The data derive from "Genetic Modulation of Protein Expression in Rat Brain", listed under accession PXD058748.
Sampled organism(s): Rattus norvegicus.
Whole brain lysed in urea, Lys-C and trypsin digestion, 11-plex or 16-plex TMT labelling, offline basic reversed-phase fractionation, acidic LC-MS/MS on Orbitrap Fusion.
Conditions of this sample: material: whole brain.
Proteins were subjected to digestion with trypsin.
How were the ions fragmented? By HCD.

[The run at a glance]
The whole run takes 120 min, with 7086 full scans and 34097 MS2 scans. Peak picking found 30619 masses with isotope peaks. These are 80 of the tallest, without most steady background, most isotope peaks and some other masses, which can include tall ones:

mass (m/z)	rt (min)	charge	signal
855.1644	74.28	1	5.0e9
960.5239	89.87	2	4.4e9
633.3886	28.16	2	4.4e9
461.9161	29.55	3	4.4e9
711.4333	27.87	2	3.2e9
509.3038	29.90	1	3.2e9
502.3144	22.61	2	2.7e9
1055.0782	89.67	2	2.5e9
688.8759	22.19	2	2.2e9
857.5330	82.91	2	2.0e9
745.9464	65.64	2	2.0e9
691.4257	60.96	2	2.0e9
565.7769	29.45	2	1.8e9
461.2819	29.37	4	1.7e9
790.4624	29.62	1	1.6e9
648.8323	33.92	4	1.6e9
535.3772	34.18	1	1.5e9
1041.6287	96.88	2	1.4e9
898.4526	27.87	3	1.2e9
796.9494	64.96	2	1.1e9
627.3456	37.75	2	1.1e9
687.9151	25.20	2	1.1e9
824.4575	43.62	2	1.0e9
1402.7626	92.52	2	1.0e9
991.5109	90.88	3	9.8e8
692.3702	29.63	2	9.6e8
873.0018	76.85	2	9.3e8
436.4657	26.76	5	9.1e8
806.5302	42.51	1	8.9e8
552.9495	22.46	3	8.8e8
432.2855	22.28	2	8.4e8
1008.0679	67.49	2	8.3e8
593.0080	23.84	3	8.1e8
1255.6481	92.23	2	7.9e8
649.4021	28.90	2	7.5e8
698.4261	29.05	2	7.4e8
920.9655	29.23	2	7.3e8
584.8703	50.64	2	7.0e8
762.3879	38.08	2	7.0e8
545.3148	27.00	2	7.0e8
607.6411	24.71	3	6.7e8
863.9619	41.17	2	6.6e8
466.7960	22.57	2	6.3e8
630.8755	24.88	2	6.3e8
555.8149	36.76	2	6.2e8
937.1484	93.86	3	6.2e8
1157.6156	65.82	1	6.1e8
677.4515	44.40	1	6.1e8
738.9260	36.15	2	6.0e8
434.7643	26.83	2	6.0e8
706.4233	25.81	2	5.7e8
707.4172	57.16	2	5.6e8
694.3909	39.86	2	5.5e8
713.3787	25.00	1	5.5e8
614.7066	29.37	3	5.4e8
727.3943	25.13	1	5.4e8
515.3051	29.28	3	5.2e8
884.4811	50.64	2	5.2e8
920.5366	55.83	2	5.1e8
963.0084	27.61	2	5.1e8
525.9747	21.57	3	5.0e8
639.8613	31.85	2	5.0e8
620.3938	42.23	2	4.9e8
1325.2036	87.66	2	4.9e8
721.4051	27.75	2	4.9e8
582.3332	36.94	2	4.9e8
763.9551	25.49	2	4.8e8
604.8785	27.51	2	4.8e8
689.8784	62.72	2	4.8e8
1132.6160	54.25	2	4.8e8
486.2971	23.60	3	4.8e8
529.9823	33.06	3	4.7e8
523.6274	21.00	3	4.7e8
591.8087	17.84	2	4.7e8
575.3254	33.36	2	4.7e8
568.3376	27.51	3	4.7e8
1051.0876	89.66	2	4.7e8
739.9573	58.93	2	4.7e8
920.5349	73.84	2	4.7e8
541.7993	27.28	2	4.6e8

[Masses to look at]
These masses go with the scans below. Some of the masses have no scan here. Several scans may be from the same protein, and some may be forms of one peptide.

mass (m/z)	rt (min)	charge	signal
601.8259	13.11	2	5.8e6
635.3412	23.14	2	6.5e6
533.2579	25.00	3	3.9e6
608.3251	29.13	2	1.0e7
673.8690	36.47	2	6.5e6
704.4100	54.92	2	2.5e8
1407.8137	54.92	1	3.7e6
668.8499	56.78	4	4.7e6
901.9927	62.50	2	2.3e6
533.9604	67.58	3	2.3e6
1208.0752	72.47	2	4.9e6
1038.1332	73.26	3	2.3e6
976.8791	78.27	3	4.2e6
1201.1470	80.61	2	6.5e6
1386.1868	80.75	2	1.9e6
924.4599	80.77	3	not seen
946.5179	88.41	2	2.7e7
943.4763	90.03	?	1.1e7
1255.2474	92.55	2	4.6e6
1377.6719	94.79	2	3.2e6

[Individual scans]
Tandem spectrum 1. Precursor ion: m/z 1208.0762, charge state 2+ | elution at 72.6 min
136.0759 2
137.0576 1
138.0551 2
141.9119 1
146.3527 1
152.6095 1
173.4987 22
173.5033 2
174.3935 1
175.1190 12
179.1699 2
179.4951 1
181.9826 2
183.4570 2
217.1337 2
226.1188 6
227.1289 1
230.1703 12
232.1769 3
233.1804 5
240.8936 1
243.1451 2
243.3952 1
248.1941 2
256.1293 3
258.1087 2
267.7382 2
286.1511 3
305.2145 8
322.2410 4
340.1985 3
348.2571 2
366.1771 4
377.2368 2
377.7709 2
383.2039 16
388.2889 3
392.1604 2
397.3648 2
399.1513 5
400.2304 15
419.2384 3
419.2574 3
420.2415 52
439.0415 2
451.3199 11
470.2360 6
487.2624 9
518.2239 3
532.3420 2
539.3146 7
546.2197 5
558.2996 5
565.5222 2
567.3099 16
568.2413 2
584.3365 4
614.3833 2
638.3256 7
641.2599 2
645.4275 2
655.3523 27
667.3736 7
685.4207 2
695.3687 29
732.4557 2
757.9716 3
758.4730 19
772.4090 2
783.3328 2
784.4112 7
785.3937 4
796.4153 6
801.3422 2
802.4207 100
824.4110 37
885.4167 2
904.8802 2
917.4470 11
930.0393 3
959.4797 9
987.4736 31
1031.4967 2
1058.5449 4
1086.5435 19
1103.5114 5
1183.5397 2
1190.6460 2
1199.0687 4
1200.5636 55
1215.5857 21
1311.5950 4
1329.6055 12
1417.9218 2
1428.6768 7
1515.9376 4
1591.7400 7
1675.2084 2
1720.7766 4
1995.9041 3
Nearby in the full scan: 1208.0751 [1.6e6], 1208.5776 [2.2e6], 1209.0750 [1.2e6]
Assigned peaks: 175.1190 y1+ +R, 400.2304 y3+ +PQ, 487.2624 y4+ +S, 558.2996 y5+ +A, 655.3523 y6+ +P, 802.4207 y7+ +F, 917.4470 y8+ +D, 1103.5114 y10+ +GE, 1200.5636 y11+ +P, 1329.6055 y12+ +E, 1428.6768 y13+ +V, 1591.7400 y14+ +Y, 1720.7766 y15+ +E, 1995.9041 y17+ +FQ, 420.2415 b1+ +[TMTpro]-D, 567.3099 b2+ +F, 695.3687 b3+ +Q, 824.4110 b4+ +E, 987.4736 b5+ +Y, 1086.5435 b6+ +V, 1215.5857 b7+ +E, 286.1511 y2-NH3+, 383.2039 y3-NH3+, 470.2360 y4-NH3+, 638.3256 y6-NH3+, 784.4112 y7-H2O+, 785.3937 y7-NH3+, 1183.5397 y11-NH3+, 1311.5950 y12-H2O+, 539.3146 a2+, 667.3736 a3+, 796.4153 a4+, 959.4797 a5+, 1058.5449 a6+, 1199.0687 precursor-H2O++, 226.1188 int PQ, 256.1293 int PAS, 258.1087 int QE, 399.1513 int PGED, 546.2197 int PGEDF, 568.2413 int FQEY, 136.0759 Imm-Y, 305.2145 cleaved tag
Putative IDs: {"[TMTpro]-DFQEYVEPGEDFPASPQR": "99%"}
From: Cytoplasmic dynein 1 light intermediate chain 1 (Dync1li1, Q9QXU8)

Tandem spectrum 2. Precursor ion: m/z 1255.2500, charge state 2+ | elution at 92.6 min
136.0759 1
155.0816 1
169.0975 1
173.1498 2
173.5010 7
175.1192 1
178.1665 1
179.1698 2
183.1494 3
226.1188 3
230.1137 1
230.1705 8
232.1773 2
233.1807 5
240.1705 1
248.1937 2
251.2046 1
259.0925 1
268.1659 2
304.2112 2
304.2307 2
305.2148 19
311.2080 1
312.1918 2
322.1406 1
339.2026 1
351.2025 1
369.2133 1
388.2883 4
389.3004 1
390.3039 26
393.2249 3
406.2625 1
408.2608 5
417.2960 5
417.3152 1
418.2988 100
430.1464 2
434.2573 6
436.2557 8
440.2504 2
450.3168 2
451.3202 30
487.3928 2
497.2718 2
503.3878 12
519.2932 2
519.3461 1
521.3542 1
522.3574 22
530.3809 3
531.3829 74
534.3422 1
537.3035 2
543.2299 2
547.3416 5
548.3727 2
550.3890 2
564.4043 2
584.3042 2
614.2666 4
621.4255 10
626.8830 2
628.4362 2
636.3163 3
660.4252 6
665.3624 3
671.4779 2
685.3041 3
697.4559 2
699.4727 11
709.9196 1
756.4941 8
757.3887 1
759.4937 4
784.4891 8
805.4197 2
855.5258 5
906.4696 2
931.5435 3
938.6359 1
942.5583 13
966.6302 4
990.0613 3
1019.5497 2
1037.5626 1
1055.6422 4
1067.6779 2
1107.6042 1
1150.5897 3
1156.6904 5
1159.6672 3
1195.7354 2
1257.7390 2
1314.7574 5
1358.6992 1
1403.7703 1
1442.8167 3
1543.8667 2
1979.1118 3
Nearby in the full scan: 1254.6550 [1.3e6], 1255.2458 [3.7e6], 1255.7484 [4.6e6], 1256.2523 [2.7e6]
Assigned peaks: 451.3202 y1+ +K[TMTpro], 522.3574 y2+ +A, 621.4255 y3+ +V, 784.4891 y4+ +Y, 855.5258 y5+ +A, 942.5583 y6+ +S, 1055.6422 y7+ +I, 1156.6904 y8+ +T, 1257.7390 y9+ +T, 1314.7574 y10+ +G, 1442.8167 y11+ +Q, 1543.8667 y12+ +T, 1979.1118 y17+, 990.0613 y17++, 418.2988 b1+ +[TMTpro]-L, 531.3829 b2+ +I, 628.4362 b3+ +P, 699.4727 b4+ +A, 756.4941 b5+ +G, 966.6302 b7+ +PI, 1067.6779 b8+ +T, 1195.7354 b9+ +Q, 390.3039 a1+, 503.3878 a2+, 671.4779 a4+, 938.6359 a7+, 155.0816 int GP, 169.0975 int PA, 226.1188 int PAG, 230.1137 int TQ, 268.1659 int GPI, 312.1918 int PIT, 322.1406 int SAY, 339.2026 int IPAG, 369.2133 int GPIT, 436.2557 int PAGPI, 440.2504 int PITQ, 497.2718 int PITQG, 537.3035 int PAGPIT, 136.0759 Imm-Y, 305.2148 cleaved tag
Putative IDs: {"[TMTpro]-LIPAGPITQGTTISAYVAK[TMTpro]": "99%"}
From: cAMP and cAMP-inhibited cGMP 3',5'-cyclic phosphodiesterase 10A (Pde10a, Q9QYJ6)

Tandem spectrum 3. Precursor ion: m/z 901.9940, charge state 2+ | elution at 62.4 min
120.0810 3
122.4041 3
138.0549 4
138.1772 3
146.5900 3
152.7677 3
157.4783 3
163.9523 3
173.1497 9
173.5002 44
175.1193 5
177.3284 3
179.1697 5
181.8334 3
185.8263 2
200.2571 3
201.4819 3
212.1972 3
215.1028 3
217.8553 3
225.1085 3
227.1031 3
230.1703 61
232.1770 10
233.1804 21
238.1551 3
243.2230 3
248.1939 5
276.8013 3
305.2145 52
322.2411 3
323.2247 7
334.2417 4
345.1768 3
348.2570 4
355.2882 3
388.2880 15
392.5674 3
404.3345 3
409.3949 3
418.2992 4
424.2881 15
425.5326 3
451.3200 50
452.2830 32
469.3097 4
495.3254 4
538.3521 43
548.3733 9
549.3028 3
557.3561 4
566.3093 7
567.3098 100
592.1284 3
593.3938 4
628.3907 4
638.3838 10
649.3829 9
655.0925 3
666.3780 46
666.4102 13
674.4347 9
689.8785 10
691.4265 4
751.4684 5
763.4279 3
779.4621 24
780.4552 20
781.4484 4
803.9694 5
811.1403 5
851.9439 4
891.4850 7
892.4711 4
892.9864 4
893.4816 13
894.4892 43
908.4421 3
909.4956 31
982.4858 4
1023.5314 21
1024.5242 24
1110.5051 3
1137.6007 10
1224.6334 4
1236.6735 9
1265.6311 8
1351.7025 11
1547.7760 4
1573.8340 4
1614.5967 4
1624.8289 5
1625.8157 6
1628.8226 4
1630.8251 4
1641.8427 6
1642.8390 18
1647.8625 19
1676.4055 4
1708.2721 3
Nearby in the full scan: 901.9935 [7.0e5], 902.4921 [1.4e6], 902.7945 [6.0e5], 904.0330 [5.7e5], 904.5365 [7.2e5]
Assigned peaks: 451.3200 y1+ +K[TMTpro], 538.3521 y2+ +S, 666.4102 y3+ +Q, 780.4552 y4+ +N, 909.4956 y5+ +E, 1024.5242 y6+ +D, 1137.6007 y7+ +L, 1236.6735 y8+ +V, 1351.7025 y9+ +D, 452.2830 b1+ +[TMTpro]-F, 567.3098 b2+ +D, 666.3780 b3+ +V, 779.4621 b4+ +L, 894.4892 b5+ +D, 1023.5314 b6+ +E, 1265.6311 b8+ +NQ, 649.3829 y3-NH3+, 763.4279 y4-NH3+, 891.4850 y5-H2O+, 892.4711 y5-NH3+, 549.3028 b2-H2O+, 424.2881 a1+, 638.3838 a3+, 751.4684 a4+, 892.9864 precursor-H2O++, 893.4816 precursor-NH3++, 215.1028 int DV, 120.0810 Imm-F, 305.2145 cleaved tag
Putative IDs: {"[TMTpro]-FDVLDENQSK[TMTpro]": "99%"}
From: TNF receptor associated factor 7 (Traf7, A0A8I6AMJ5)

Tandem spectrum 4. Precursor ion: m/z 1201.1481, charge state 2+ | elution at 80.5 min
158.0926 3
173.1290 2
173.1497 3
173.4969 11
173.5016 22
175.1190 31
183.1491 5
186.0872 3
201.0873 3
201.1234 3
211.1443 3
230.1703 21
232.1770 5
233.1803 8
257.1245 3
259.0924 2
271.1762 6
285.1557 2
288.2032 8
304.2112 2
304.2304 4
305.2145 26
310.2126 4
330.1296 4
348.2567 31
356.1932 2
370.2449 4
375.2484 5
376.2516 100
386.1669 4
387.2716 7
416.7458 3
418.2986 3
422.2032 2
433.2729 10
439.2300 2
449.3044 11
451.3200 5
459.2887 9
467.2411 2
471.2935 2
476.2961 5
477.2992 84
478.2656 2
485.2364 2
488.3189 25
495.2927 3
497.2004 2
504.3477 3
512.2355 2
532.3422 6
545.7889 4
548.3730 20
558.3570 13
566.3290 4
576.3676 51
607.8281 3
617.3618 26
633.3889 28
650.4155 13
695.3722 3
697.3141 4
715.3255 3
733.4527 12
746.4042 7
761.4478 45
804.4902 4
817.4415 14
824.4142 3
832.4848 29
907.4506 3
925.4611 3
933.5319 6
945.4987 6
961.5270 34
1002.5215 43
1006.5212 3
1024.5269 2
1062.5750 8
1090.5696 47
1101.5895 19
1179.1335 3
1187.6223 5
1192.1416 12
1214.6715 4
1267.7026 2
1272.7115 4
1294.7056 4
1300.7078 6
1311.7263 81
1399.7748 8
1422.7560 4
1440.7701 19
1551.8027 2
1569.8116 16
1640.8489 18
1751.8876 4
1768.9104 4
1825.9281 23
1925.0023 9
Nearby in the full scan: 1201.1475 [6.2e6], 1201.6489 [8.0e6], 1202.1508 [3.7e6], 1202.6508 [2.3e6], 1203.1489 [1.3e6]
Assigned peaks: 175.1190 y1+ +R, 288.2032 y2+ +L, 387.2716 y3+ +V, 488.3189 y4+ +T, 617.3618 y5+ +E, 746.4042 y6+ +E, 817.4415 y7+ +A, 945.4987 y8+ +Q, 1002.5215 y9+ +G, 1101.5895 y10+ +V, 1214.6715 y11+ +I, 1311.7263 y12+ +P, 1440.7701 y13+ +E, 1569.8116 y14+ +E, 1640.8489 y15+ +A, 1768.9104 y16+ +Q, 1825.9281 y17+ +G, 1925.0023 y18+ +V, 376.2516 b1+ +[TMTpro]-A, 477.2992 b2+ +T, 576.3676 b3+ +V, 633.3889 b4+ +G, 761.4478 b5+ +Q, 832.4848 b6+ +A, 961.5270 b7+ +E, 1090.5696 b8+ +E, 1187.6223 b9+ +P, 1300.7078 b10+ +I, 1399.7748 b11+ +V, 158.0926 y1-NH3+, 271.1762 y2-NH3+, 370.2449 y3-NH3+, 471.2935 y4-NH3+, 1294.7056 y12-NH3+, 1422.7560 y13-H2O+, 1551.8027 y14-H2O+, 1751.8876 y16-NH3+, 459.2887 b2-H2O+, 558.3570 b3-H2O+, 348.2567 a1+, 449.3044 a2+, 548.3730 a3+, 733.4527 a5+, 804.4902 a6+, 933.5319 a7+, 1062.5750 a8+, 1272.7115 a10+, 1192.1416 precursor-H2O++, 173.1290 int TV-CO, 183.1491 int PI-CO, 186.0872 int GQ, 201.0873 int AE, 201.1234 int TV, 211.1443 int PI, 257.1245 int GQA, 259.0924 int EE, 285.1557 int VGQ, 310.2126 int PIV, 330.1296 int AEE, 356.1932 int VGQA, 386.1669 int GQAE, 495.2927 int PIVGQ, 566.3290 int PIVGQA, 305.2145 cleaved tag
Putative IDs: {"[TMTpro]-ATVGQAEEPIVGQAEETVLR": "99%"}
From: A-kinase anchor protein 5 (Akap5, P24587)

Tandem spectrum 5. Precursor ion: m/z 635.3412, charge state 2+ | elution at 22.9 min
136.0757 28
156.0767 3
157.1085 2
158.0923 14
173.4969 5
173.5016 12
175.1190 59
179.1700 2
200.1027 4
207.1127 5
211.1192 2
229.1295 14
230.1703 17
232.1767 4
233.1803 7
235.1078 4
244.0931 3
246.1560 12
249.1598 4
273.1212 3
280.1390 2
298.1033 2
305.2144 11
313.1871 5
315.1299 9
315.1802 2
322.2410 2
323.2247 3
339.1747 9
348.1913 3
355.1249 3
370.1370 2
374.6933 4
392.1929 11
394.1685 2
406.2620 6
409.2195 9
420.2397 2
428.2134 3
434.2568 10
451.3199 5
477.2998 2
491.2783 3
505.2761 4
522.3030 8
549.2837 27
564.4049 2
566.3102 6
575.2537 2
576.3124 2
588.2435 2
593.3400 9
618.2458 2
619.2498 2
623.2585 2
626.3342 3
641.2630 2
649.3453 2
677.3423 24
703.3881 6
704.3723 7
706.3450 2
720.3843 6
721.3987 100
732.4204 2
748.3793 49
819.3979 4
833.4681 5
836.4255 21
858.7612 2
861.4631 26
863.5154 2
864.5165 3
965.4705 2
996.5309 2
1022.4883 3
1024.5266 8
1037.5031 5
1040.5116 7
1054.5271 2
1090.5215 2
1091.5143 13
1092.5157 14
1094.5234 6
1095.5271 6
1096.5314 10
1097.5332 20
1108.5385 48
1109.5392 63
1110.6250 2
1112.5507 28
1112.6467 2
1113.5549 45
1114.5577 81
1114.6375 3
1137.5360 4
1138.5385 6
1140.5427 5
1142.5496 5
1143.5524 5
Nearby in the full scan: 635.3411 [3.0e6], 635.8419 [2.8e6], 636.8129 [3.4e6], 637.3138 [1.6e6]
Assigned peaks: 175.1190 y1+ +R, 246.1560 y2+ +A, 409.2195 y3+ +Y, 522.3030 y4+ +L, 593.3400 y5+ +A, 721.3987 y6+ +Q, 836.4255 y7+ +D, 434.2568 b1+ +[TMTpro]-E, 549.2837 b2+ +D, 677.3423 b3+ +Q, 748.3793 b4+ +A, 861.4631 b5+ +L, 1024.5266 b6+ +Y, 157.1085 y1-H2O+, 158.0923 y1-NH3+, 229.1295 y2-NH3+, 392.1929 y3-NH3+, 505.2761 y4-NH3+, 576.3124 y5-NH3+, 704.3723 y6-NH3+, 819.3979 y7-NH3+, 406.2620 a1+, 649.3453 a3+, 720.3843 a4+, 833.4681 a5+, 996.5309 a6+, 626.3342 precursor-H2O++, 200.1027 int QA, 207.1127 int YA-CO, 235.1078 int YA, 244.0931 int DQ, 313.1871 int QAL, 315.1299 int DQA, 348.1913 int ALY, 428.2134 int DQAL, 136.0757 Imm-Y, 305.2144 cleaved tag
Putative IDs: {"[TMTpro]-EDQALYAR": "99%"}
From: 5-hydroxymethyl-dUMP N-hydrolase (Dnph1, O35820)

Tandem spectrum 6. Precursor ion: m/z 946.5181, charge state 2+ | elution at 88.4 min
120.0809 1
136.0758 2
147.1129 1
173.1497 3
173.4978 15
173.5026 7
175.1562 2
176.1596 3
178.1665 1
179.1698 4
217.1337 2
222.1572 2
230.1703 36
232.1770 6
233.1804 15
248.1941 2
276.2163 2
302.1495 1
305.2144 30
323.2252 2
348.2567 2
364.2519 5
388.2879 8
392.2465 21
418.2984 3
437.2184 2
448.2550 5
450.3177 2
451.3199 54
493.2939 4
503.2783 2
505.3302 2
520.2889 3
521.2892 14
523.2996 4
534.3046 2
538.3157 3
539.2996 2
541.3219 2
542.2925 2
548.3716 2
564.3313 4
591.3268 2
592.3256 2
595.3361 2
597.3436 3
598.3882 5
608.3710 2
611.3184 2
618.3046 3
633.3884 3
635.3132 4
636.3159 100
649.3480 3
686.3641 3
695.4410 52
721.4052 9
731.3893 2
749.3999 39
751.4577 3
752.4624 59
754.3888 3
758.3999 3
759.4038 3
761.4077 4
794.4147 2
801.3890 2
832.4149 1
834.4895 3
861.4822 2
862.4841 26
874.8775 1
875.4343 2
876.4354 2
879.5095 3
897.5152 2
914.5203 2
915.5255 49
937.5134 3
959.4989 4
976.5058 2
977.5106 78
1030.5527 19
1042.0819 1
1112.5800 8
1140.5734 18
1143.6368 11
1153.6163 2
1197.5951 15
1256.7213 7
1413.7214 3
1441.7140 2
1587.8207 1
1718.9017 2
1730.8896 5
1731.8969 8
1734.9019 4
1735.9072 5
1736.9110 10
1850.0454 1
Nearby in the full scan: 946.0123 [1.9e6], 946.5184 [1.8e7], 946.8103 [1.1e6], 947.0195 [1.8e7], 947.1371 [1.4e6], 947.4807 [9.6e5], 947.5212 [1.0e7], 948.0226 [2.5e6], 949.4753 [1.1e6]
Assigned peaks: 451.3199 y1+ +K[TMTpro], 598.3882 y2+ +F, 695.4410 y3+ +P, 752.4624 y4+ +G, 915.5255 y5+ +Y, 1030.5527 y6+ +D, 1143.6368 y7+ +L, 1256.7213 y8+ +I, 392.2465 b1+ +[TMTpro]-S, 521.2892 b2+ +E, 636.3159 b3+ +D, 749.3999 b4+ +I, 862.4841 b5+ +L, 977.5106 b6+ +D, 1140.5734 b7+ +Y, 1197.5951 b8+ +G, 1441.7140 b10+ +PF, 503.2783 b2-H2O+, 618.3046 b3-H2O+, 731.3893 b4-H2O+, 959.4989 b6-H2O+, 364.2519 a1+, 493.2939 a2+, 721.4052 a4+, 834.4895 a5+, 1112.5800 a7+, 1413.7214 a10+, 937.5134 precursor-H2O++, 302.1495 int GPF, 120.0809 Imm-F, 136.0758 Imm-Y, 305.2144 cleaved tag
Putative IDs: {"[TMTpro]-SEDILDYGPFK[TMTpro]": "99%"}
From: Dolichyl-diphosphooligosaccharide--protein glycosyltransferase subunit 1 (Rpn1, P07153)

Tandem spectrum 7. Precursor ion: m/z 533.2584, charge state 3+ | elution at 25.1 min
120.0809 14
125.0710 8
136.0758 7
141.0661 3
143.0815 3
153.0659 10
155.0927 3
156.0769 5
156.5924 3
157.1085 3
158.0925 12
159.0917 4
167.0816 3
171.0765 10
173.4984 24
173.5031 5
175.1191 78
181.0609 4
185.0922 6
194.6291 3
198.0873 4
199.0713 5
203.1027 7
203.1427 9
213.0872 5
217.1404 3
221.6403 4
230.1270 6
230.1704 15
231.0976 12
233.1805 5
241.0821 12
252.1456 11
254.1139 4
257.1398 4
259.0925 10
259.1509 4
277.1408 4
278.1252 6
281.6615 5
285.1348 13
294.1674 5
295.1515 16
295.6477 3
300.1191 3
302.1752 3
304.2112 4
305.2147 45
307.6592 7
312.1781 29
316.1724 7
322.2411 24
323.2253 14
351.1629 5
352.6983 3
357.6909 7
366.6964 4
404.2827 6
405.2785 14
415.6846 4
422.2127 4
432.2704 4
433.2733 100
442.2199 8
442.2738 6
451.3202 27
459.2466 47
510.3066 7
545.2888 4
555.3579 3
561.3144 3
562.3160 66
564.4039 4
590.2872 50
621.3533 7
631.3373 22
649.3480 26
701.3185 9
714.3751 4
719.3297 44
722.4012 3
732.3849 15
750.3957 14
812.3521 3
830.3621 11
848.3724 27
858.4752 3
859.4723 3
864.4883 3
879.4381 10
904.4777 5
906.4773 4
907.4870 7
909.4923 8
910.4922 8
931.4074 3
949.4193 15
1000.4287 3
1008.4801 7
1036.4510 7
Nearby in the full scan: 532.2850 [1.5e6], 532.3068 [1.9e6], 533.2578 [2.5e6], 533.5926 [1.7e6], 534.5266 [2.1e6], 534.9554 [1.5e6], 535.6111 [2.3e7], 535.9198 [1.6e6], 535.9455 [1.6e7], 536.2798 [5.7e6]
Assigned peaks: 175.1191 y1+ +R, 312.1781 y2+ +H, 156.5924 y2++, 459.2466 y3+ +F, 230.1270 y3++, 590.2872 y4+ +M, 295.6477 y4++, 719.3297 y5+ +E, 848.3724 y6+ +E, 949.4193 y7+ +T, 1036.4510 y8+ +S, 433.2733 b1+ +[TMTpro]-Q, 562.3160 b2+ +E, 649.3480 b3+ +S, 750.3957 b4+ +T, 879.4381 b5+ +E, 1008.4801 b6+ +E, 157.1085 y1-H2O+, 158.0925 y1-NH3+, 294.1674 y2-H2O+, 295.1515 y2-NH3+, 442.2199 y3-NH3+, 701.3185 y5-H2O+, 351.1629 y5-H2O++, 830.3621 y6-H2O+, 415.6846 y6-H2O++, 931.4074 y7-H2O+, 545.2888 b2-NH3+, 631.3373 b3-H2O+, 732.3849 b4-H2O+, 405.2785 a1+, 621.3533 a3+, 722.4012 a4+, 203.1027 int TE-CO, 213.0872 int TE-H2O, 231.0976 int TE, 241.0821 int EE-H2O, 257.1398 int FH-CO, 259.0925 int EE, 285.1348 int FH, 120.0809 Imm-F, 305.2147 cleaved tag
Putative IDs: {"[TMTpro]-QESTEEMFHR": "99%"}
From: Guanine nucleotide exchange factor DBS (Mcf2l, Q63406)

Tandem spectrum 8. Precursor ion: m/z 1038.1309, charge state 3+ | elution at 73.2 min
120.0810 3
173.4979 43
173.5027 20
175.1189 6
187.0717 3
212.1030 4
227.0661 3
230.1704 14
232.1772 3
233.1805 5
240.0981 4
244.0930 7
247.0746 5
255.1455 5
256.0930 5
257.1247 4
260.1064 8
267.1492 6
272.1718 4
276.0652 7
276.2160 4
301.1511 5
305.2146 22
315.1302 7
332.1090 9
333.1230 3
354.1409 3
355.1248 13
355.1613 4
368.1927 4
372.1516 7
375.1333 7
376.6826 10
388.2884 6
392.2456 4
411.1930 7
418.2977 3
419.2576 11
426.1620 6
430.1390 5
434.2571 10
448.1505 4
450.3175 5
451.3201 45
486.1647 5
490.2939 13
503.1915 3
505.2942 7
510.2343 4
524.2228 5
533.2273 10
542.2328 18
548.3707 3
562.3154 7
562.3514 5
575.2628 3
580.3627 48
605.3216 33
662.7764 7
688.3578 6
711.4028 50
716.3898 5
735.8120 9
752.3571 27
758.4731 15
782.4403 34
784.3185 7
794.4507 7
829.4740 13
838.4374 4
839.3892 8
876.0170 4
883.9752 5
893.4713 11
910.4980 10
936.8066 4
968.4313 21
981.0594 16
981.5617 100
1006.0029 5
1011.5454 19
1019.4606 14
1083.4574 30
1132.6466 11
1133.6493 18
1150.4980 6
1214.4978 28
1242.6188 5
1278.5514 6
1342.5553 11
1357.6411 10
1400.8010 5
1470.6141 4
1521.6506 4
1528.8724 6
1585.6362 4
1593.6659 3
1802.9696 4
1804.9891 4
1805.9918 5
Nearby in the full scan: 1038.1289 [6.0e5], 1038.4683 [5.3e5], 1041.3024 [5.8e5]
Assigned peaks: 451.3201 y1+ +K[TMTpro], 580.3627 y2+ +E, 711.4028 y3+ +M, 782.4403 y4+ +A, 910.4980 y5+ +Q, 1011.5454 y6+ +T, 1242.6188 y8+ +C[Carbamidomethyl]A, 1357.6411 y9+ +D, 419.2576 b1+ +[TMTpro]-N, 490.2939 b2+ +A, 605.3216 b3+ +D, 752.3571 b4+ +M[Oxidation], 839.3892 b5+ +S, 968.4313 b6+ +E, 1083.4574 b7+ +D, 1214.4978 b8+ +M, 1342.5553 b9+ +Q, 1470.6141 b10+ +Q, 1585.6362 b11+ +D, 562.3514 y2-H2O+, 893.4713 y5-NH3+, 688.3578 b4-CH4SO+, 1019.4606 b7-CH4SO+, 1150.4980 b8-CH4SO+, 1278.5514 b9-CH4SO+, 1521.6506 b11-CH4SO+, 301.1511 int ATQ, 315.1302 int QDA, 332.1090 int SED, 333.1230 int C[Carbamidomethyl]AT, 372.1516 int QQD, 375.1333 int DMQ, 448.1505 int DC[Carbamidomethyl]AT, 503.1915 int DMQQ, 305.2146 cleaved tag
Putative IDs: {"[TMTpro]-NADM[Oxidation]SEDMQQDAVDC[Carbamidomethyl]ATQAMEK[TMTpro]": "99%"}
From: Dynein light chain 2, cytoplasmic (Dynll2, Q78P75)

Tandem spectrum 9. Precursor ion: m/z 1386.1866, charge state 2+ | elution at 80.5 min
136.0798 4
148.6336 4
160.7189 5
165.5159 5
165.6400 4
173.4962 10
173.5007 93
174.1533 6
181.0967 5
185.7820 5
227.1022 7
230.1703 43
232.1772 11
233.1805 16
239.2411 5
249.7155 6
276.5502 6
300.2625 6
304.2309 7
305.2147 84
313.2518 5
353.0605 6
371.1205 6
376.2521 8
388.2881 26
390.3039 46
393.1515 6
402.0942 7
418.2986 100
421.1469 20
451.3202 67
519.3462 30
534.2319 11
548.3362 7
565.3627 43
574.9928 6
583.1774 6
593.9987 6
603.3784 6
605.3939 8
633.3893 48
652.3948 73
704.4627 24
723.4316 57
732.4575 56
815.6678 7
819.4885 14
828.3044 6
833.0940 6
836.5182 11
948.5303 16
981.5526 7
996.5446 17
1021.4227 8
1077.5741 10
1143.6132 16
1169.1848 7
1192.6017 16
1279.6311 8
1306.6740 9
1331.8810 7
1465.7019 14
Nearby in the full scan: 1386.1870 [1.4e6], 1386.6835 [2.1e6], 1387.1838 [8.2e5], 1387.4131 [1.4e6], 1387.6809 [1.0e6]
Assigned peaks: 451.3202 y1+ +K[TMTpro], 565.3627 y2+ +N, 652.3948 y3+ +S, 723.4316 y4+ +A, 836.5182 y5+ +L, 996.5446 y6+ +C[Carbamidomethyl], 1143.6132 y7+ +F, 1306.6740 y8+ +Y, 418.2986 b1+ +[TMTpro]-I, 519.3462 b2+ +T, 633.3893 b3+ +N, 732.4575 b4+ +V, 819.4885 b5+ +S, 948.5303 b6+ +E, 1077.5741 b7+ +E, 1192.6017 b8+ +D, 1279.6311 b9+ +S, 1465.7019 b11+ +GE, 548.3362 y2-NH3+, 390.3039 a1+, 605.3939 a3+, 704.4627 a4+, 305.2147 cleaved tag
Putative IDs: {"[TMTpro]-ITNVSEEDSGEYFC[Carbamidomethyl]LASNK[TMTpro]": "99%"}
From: Neurofascin (Nfasc, P97685)

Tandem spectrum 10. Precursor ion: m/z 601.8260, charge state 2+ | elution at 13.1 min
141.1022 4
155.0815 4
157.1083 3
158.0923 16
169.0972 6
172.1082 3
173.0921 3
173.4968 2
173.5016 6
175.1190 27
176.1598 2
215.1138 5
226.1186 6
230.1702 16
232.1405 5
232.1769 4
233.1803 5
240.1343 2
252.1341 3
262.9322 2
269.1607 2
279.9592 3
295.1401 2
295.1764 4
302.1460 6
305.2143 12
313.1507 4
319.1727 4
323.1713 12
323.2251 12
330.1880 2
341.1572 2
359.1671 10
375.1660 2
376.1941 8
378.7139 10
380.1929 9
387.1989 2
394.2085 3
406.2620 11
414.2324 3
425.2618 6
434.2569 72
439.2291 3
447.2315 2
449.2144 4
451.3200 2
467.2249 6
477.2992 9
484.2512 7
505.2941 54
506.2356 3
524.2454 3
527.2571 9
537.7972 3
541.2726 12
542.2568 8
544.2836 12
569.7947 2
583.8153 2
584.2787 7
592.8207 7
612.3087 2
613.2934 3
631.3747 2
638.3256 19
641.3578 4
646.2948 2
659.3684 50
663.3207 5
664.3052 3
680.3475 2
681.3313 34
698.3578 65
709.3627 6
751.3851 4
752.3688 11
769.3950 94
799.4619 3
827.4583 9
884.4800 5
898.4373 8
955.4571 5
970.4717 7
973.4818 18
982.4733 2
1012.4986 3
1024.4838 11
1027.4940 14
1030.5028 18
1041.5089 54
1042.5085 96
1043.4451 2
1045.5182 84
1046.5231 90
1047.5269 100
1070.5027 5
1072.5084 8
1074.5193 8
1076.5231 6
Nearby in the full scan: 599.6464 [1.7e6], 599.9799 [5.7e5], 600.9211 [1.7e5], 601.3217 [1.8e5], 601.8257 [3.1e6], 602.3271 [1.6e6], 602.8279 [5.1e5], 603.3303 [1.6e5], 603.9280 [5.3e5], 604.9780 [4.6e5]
Assigned peaks: 175.1190 y1+ +R, 232.1405 y2+ +G, 319.1727 y3+ +S, 376.1941 y4+ +G, 447.2315 y5+ +A, 544.2836 y6+ +P, 698.3578 y8+ +PG, 769.3950 y9+ +A, 434.2569 b1+ +[TMTpro]-E, 505.2941 b2+ +A, 659.3684 b4+ +PG, 827.4583 b6+ +PA, 884.4800 b7+ +G, 157.1083 y1-H2O+, 158.0923 y1-NH3+, 215.1138 y2-NH3+, 302.1460 y3-NH3+, 359.1671 y4-NH3+, 527.2571 y6-NH3+, 584.2787 y7-NH3+, 680.3475 y8-H2O+, 681.3313 y8-NH3+, 751.3851 y9-H2O+, 752.3688 y9-NH3+, 641.3578 b4-H2O+, 406.2620 a1+, 477.2992 a2+, 631.3747 a4+, 799.4619 a6+, 592.8207 precursor-H2O++, 141.1022 int AP-CO, 155.0815 int PG, 169.0972 int AP, 226.1186 int APG, 252.1341 int PGP, 313.1507 int PAGS, 323.1713 int APGP, 380.1929 int PGPAG, 467.2249 int PGPAGS, 305.2143 cleaved tag
Putative IDs: {"[TMTpro]-EAPGPAGSGR": "99%"}
From: RCG51149 (Trir, A6IY38)

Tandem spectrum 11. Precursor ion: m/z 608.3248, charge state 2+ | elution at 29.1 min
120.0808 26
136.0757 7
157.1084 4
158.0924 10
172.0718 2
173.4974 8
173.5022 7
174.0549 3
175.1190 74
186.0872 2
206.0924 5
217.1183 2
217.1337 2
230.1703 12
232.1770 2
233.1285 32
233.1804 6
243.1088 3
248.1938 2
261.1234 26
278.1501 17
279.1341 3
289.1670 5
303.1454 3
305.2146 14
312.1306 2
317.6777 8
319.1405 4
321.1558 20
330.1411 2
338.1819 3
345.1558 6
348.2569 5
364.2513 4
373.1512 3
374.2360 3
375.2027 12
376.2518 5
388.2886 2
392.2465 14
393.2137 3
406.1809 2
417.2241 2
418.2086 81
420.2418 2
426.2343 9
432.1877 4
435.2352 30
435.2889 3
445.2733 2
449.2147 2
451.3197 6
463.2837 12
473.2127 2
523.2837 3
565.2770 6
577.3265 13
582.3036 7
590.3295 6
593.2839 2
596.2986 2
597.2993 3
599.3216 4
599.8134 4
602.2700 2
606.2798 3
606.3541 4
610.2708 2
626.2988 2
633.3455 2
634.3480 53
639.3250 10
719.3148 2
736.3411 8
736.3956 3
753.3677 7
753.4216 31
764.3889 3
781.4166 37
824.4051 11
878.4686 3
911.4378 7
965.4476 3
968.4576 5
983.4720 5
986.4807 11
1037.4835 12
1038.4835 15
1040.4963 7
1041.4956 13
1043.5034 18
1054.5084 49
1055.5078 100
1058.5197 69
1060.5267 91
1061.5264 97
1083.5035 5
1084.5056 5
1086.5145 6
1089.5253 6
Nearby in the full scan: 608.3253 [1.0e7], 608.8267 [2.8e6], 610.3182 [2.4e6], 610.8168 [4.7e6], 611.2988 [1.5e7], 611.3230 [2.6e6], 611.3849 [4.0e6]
Assigned peaks: 175.1190 y1+ +R, 338.1819 y2+ +Y, 435.2352 y3+ +P, 582.3036 y4+ +F, 639.3250 y5+ +G, 753.3677 y6+ +N, 824.4051 y7+ +A, 392.2465 b1+ +[TMTpro]-S, 463.2837 b2+ +A, 577.3265 b3+ +N, 634.3480 b4+ +G, 781.4166 b5+ +F, 878.4686 b6+ +P, 157.1084 y1-H2O+, 158.0924 y1-NH3+, 321.1558 y2-NH3+, 417.2241 y3-H2O+, 418.2086 y3-NH3+, 565.2770 y4-NH3+, 736.3411 y6-NH3+, 445.2733 b2-H2O+, 764.3889 b5-NH3+, 364.2513 a1+, 435.2889 a2+, 606.3541 a4+, 753.4216 a5+, 599.3216 precursor-H2O++, 599.8134 precursor-NH3++, 243.1088 int ANG, 319.1405 int NGF, 120.0808 Imm-F, 136.0757 Imm-Y, 305.2146 cleaved tag
Putative IDs: {"[TMTpro]-SANGFPYR": "99%"}
From: Microtubule-associated protein 2 (Map2, P15146)

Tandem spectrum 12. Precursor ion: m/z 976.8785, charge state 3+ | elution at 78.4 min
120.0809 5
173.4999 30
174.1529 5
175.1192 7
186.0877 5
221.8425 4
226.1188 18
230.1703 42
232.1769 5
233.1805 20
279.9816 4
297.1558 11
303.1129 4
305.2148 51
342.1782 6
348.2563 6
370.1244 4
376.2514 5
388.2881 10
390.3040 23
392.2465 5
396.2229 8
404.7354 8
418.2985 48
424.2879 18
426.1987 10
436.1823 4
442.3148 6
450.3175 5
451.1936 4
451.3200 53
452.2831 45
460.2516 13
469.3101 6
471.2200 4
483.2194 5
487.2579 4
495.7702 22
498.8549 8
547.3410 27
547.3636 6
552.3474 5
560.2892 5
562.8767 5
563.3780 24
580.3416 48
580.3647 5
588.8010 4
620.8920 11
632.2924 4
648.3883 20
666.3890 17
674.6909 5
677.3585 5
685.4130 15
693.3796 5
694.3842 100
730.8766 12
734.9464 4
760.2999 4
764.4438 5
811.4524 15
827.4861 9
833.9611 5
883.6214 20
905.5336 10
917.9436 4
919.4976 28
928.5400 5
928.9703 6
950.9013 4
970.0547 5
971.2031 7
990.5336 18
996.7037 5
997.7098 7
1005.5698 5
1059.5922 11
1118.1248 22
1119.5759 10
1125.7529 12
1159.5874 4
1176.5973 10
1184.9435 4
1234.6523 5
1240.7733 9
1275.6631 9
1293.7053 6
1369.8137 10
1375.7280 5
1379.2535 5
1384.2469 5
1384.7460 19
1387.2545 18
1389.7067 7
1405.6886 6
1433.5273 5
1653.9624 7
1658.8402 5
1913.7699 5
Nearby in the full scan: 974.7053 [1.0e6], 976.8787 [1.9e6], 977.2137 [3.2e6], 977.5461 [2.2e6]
Assigned peaks: 451.3200 y1+ +K[TMTpro], 883.6214 y2+ +K[TMTpro], 442.3148 y2++, 996.7037 y3+ +I, 498.8549 y3++, 1125.7529 y4+ +E, 563.3780 y4++, 1240.7733 y5+ +D, 620.8920 y5++, 1369.8137 y6+ +E, 685.4130 y6++, 734.9464 y7++ +V, 1653.9624 y9+ +NA, 827.4861 y9++, 905.5336 y11++ +GV, 970.0547 y12++ +E, 1005.5698 y13++ +A, 1118.1248 y15++ +PQ, 452.2831 b1+ +[TMTpro]-F, 580.3416 b2+ +Q, 694.3842 b3+ +N, 919.4976 b5+ +PQ, 990.5336 b6+ +A, 1119.5759 b7+ +E, 1176.5973 b8+ +G, 1275.6631 b9+ +V, 1389.7067 b10+ +N, 677.3585 b3-NH3+, 424.2879 a1+, 552.3474 a2+, 666.3890 a3+, 971.2031 precursor-NH3+++, 186.0877 int NA, 226.1188 int PQ, 297.1558 int PQA, 342.1782 int GVNA, 426.1987 int PQAE, 483.2194 int PQAEG, 120.0809 Imm-F, 305.2148 cleaved tag, 997.7098 y3+ iso1
Putative IDs: {"[TMTpro]-FQNPQAEGVNAVEDEIK[TMTpro]K[TMTpro]": "99%"}
From: AP2-associated protein kinase 1 (Aak1, P0C1X8)

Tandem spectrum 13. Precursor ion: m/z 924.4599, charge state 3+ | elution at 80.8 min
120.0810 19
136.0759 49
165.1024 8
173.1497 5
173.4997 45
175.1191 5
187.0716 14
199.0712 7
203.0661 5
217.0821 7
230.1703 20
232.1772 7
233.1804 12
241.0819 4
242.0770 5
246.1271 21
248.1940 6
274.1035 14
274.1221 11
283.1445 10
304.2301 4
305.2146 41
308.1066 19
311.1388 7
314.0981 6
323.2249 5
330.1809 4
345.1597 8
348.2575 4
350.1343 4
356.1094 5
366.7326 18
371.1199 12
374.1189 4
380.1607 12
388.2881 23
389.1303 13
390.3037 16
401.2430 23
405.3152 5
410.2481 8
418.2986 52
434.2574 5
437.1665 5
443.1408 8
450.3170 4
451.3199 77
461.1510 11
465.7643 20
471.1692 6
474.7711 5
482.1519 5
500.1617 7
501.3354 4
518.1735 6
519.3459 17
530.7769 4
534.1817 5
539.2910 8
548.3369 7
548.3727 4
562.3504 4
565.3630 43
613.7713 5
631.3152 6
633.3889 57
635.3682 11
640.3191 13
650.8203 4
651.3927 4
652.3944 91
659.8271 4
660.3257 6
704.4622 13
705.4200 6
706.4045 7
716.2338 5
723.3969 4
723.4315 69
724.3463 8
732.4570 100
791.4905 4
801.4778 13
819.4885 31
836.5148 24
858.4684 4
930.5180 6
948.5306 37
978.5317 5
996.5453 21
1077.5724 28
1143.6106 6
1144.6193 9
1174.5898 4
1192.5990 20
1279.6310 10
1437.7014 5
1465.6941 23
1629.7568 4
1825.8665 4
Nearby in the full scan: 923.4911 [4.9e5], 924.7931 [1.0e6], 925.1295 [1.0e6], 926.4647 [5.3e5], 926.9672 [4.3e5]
Same neutral mass as scan 9, at another charge and at about the same time. Shared peaks include scan 9's b11+, y1+, y2+, y3+, y4+, y5+, y6+ and y7+.
Assigned peaks: 451.3199 y1+ +K[TMTpro], 565.3630 y2+ +N, 652.3944 y3+ +S, 723.4315 y4+ +A, 836.5148 y5+ +L, 996.5453 y6+ +C[Carbamidomethyl], 1143.6106 y7+ +F, 418.2986 b1+ +[TMTpro]-I, 519.3459 b2+ +T, 633.3889 b3+ +N, 732.4570 b4+ +V, 819.4885 b5+ +S, 948.5306 b6+ +E, 1077.5724 b7+ +E, 1192.5990 b8+ +D, 1279.6310 b9+ +S, 1465.6941 b11+ +GE, 548.3369 y2-NH3+, 635.3682 y3-NH3+, 705.4200 y4-H2O+, 706.4045 y4-NH3+, 410.2481 y5-NH3++, 978.5317 y6-H2O+, 501.3354 b2-H2O+, 801.4778 b5-H2O+, 930.5180 b6-H2O+, 1174.5898 b8-H2O+, 390.3037 a1+, 704.4622 a4+, 791.4905 a5+, 1437.7014 a11+, 187.0716 int GE, 199.0712 int SE-H2O, 203.0661 int DS, 217.0821 int SE, 246.1271 int C[Carbamidomethyl]L-CO, 274.1035 int SGE, 274.1221 int C[Carbamidomethyl]L, 283.1445 int YF-CO, 308.1066 int FC[Carbamidomethyl], 311.1388 int YF, 345.1597 int C[Carbamidomethyl]LA, 350.1343 int GEY, 356.1094 int EED-H2O, 374.1189 int EED, 389.1303 int EDSG, 437.1665 int SGEY, 461.1510 int SEED, 471.1692 int YFC[Carbamidomethyl], 120.0810 Imm-F, 136.0759 Imm-Y, 305.2146 cleaved tag, 1144.6193 y7+ iso1
Putative IDs: {"[TMTpro]-ITNVSEEDSGEYFC[Carbamidomethyl]LASNK[TMTpro]": "99%"}
From: Neurofascin (Nfasc, P97685)

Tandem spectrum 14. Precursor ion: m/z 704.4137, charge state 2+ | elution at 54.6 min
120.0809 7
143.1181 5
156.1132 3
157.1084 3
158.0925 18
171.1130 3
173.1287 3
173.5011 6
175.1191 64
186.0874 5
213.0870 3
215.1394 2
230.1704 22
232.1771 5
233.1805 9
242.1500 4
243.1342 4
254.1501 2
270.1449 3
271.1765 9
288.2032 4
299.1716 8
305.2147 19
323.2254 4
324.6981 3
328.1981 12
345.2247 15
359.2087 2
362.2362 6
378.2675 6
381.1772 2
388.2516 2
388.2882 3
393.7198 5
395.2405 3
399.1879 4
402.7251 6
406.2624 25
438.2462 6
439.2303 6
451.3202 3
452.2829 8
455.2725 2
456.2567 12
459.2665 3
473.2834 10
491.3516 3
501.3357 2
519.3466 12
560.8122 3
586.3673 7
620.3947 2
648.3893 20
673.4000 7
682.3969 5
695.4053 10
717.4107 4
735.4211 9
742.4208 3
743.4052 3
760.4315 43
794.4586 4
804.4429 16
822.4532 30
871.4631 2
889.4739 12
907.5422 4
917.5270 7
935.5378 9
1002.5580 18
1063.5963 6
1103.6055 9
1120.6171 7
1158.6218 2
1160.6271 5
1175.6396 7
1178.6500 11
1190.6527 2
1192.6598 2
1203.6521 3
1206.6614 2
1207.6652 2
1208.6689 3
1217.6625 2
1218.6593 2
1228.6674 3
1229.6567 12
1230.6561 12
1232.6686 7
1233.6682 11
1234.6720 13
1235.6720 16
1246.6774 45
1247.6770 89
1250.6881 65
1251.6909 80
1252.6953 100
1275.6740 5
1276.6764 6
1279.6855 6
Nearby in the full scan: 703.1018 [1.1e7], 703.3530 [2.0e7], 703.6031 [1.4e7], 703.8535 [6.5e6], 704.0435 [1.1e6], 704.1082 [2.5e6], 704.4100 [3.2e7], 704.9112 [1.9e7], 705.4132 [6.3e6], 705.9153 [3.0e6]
Assigned peaks: 175.1191 y1+ +R, 288.2032 y2+ +L, 345.2247 y3+ +G, 473.2834 y4+ +Q, 586.3673 y5+ +I, 673.4000 y6+ +S, 760.4315 y7+ +S, 889.4739 y8+ +E, 1002.5580 y9+ +L, 406.2624 b1+ +[TMTpro]-T, 519.3466 b2+ +L, 648.3893 b3+ +E, 735.4211 b4+ +S, 822.4532 b5+ +S, 935.5378 b6+ +I, 1063.5963 b7+ +Q, 1120.6171 b8+ +G, 157.1084 y1-H2O+, 158.0925 y1-NH3+, 271.1765 y2-NH3+, 328.1981 y3-NH3+, 455.2725 y4-H2O+, 456.2567 y4-NH3+, 742.4208 y7-H2O+, 743.4052 y7-NH3+, 871.4631 y8-H2O+, 501.3357 b2-H2O+, 717.4107 b4-H2O+, 804.4429 b5-H2O+, 917.5270 b6-H2O+, 378.2675 a1+, 491.3516 a2+, 620.3947 a3+, 794.4586 a5+, 907.5422 a6+, 695.4053 precursor-H2O++, 299.1716 int IQG, 305.2147 cleaved tag
Putative IDs: {"[TMTpro]-TLESSIQGLR": "90%"}
From: Actin-related protein 2/3 complex subunit 1A (Arpc1a, Q99PD4)

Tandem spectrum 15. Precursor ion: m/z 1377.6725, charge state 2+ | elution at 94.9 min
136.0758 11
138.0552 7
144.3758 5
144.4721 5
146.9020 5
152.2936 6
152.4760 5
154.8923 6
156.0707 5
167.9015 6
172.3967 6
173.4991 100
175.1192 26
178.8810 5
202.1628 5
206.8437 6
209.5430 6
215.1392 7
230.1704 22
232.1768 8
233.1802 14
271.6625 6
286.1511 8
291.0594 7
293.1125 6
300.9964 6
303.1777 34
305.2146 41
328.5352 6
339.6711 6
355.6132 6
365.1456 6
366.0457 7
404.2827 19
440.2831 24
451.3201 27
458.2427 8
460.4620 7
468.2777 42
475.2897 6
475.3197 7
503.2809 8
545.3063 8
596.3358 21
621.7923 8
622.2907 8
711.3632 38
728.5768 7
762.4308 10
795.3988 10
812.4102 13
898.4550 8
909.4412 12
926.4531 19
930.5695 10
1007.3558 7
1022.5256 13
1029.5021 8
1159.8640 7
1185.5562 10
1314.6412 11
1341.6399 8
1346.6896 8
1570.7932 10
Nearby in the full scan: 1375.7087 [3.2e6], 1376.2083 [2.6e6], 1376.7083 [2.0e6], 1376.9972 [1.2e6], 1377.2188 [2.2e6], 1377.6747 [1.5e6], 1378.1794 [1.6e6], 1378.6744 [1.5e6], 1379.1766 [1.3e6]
Assigned peaks: 175.1192 y1+ +R, 303.1777 y2+ +Q, 545.3063 y4+ +IE, 795.3988 y6+ +SY, 909.4412 y7+ +N, 1022.5256 y8+ +L, 1314.6412 y10+ +YE, 468.2777 b1+ +[TMTpro]-Y, 596.3358 b2+ +Q, 711.3632 b3+ +D, 812.4102 b4+ +T, 926.4531 b5+ +N, 1185.5562 b7+ +MQ, 1341.6399 b9+ +GV, 286.1511 y2-NH3+, 440.2831 a1+, 898.4550 a5+, 365.1456 int NSY, 136.0758 Imm-Y, 305.2146 cleaved tag
Putative IDs: {"[TMTpro]-YQDTNMQGVVYELNSYIEQR": "99%"}
From: cAMP and cAMP-inhibited cGMP 3',5'-cyclic phosphodiesterase 10A (Pde10a, Q9QYJ6)

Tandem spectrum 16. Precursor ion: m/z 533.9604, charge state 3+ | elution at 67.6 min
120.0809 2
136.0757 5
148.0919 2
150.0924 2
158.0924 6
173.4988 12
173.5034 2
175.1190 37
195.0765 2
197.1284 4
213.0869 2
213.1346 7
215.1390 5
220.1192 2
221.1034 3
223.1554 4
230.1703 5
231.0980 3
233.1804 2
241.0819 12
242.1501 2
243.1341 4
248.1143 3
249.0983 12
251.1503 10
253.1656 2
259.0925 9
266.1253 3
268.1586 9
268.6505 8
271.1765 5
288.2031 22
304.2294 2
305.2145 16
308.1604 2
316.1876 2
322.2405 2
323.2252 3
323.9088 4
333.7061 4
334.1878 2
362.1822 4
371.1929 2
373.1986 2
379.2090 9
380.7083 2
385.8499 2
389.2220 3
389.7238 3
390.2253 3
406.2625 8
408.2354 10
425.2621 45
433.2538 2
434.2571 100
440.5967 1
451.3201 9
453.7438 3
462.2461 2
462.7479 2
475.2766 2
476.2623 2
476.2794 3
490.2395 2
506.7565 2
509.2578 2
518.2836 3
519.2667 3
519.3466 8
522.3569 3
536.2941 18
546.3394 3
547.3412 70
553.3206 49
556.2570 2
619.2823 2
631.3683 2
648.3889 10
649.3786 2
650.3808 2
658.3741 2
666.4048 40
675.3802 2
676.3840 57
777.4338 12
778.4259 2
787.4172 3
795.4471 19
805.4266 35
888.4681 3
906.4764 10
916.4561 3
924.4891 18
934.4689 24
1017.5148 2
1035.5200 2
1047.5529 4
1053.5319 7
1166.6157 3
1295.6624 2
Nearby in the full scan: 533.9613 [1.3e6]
Assigned peaks: 175.1190 y1+ +R, 288.2031 y2+ +L, 425.2621 y3+ +H, 213.1346 y3++, 553.3206 y4+ +Q, 666.4048 y5+ +L, 333.7061 y5++, 795.4471 y6+ +E, 924.4891 y7+ +E, 462.7479 y7++, 1053.5319 y8+ +E, 1166.6157 y9+ +L, 434.2571 b1+ +[TMTpro]-E, 547.3412 b2+ +L, 676.3840 b3+ +E, 805.4266 b4+ +E, 934.4689 b5+ +E, 1047.5529 b6+ +L, 158.0924 y1-NH3+, 271.1765 y2-NH3+, 408.2354 y3-NH3+, 536.2941 y4-NH3+, 268.6505 y4-NH3++, 649.3786 y5-NH3+, 777.4338 y6-H2O+, 778.4259 y6-NH3+, 389.2220 y6-H2O++, 906.4764 y7-H2O+, 453.7438 y7-H2O++, 1035.5200 y8-H2O+, 658.3741 b3-H2O+, 787.4172 b4-H2O+, 916.4561 b5-H2O+, 406.2625 a1+, 519.3466 a2+, 648.3889 a3+, 215.1390 int LE-CO, 223.1554 int HL-CO, 231.0980 int EE-CO, 241.0819 int EE-H2O, 242.1501 int LQ, 243.1341 int LE, 251.1503 int HL, 259.0925 int EE, 266.1253 int QH, 371.1929 int ELQ, 379.2090 int LQH, 305.2145 cleaved tag
Putative IDs: {"[TMTpro]-ELEEELQHLR": "99%"}
From: TATA element modulatory factor 1 (Tmf1, A0A0G2JZ48)

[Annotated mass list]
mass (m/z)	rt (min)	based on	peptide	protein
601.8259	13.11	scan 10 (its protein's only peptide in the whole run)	[TMTpro]-EAPGPAGSGR	Trir (rests on one peptide)
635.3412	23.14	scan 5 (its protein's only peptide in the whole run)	[TMTpro]-EDQALYAR	Dnph1 (rests on one peptide)
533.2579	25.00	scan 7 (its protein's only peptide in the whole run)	[TMTpro]-QESTEEMFHR	Mcf2l (rests on one peptide)
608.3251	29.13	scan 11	[TMTpro]-SANGFPYR	Map2
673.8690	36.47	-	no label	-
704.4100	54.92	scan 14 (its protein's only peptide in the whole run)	[TMTpro]-TLESSIQGLR	Arpc1a (rests on one peptide)
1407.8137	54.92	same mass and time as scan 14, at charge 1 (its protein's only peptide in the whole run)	[TMTpro]-TLESSIQGLR	Arpc1a (rests on one peptide)
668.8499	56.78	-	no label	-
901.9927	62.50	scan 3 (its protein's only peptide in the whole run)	[TMTpro]-FDVLDENQSK[TMTpro]	Traf7 (rests on one peptide)
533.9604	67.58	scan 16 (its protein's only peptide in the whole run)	[TMTpro]-ELEEELQHLR	Tmf1 (rests on one peptide)
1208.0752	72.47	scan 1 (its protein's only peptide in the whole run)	[TMTpro]-DFQEYVEPGEDFPASPQR	Dync1li1 (rests on one peptide)
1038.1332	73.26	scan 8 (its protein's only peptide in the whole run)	[TMTpro]-NADM[Oxidation]SEDMQQDAVDC[Carbamidomethyl]ATQAMEK[TMTpro]	Dynll2 (rests on one peptide)
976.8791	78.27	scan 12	[TMTpro]-FQNPQAEGVNAVEDEIK[TMTpro]K[TMTpro]	Aak1
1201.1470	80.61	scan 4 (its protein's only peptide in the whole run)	[TMTpro]-ATVGQAEEPIVGQAEETVLR	Akap5 (rests on one peptide)
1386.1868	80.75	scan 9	[TMTpro]-ITNVSEEDSGEYFC[Carbamidomethyl]LASNK[TMTpro]	Nfasc
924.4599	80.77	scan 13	[TMTpro]-ITNVSEEDSGEYFC[Carbamidomethyl]LASNK[TMTpro]	Nfasc
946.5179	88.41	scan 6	[TMTpro]-SEDILDYGPFK[TMTpro]	Rpn1
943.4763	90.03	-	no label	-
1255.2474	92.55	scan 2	[TMTpro]-LIPAGPITQGTTISAYVAK[TMTpro]	Pde10a
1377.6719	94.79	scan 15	[TMTpro]-YQDTNMQGVVYELNSYIEQR	Pde10a

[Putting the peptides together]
- Scans 2 and 15: 2 peptides of cAMP and cAMP-inhibited cGMP 3',5'-cyclic phosphodiesterase 10A (Pde10a, Q9QYJ6). These scans cover residues 76-95 and 149-167 of its 794 residues.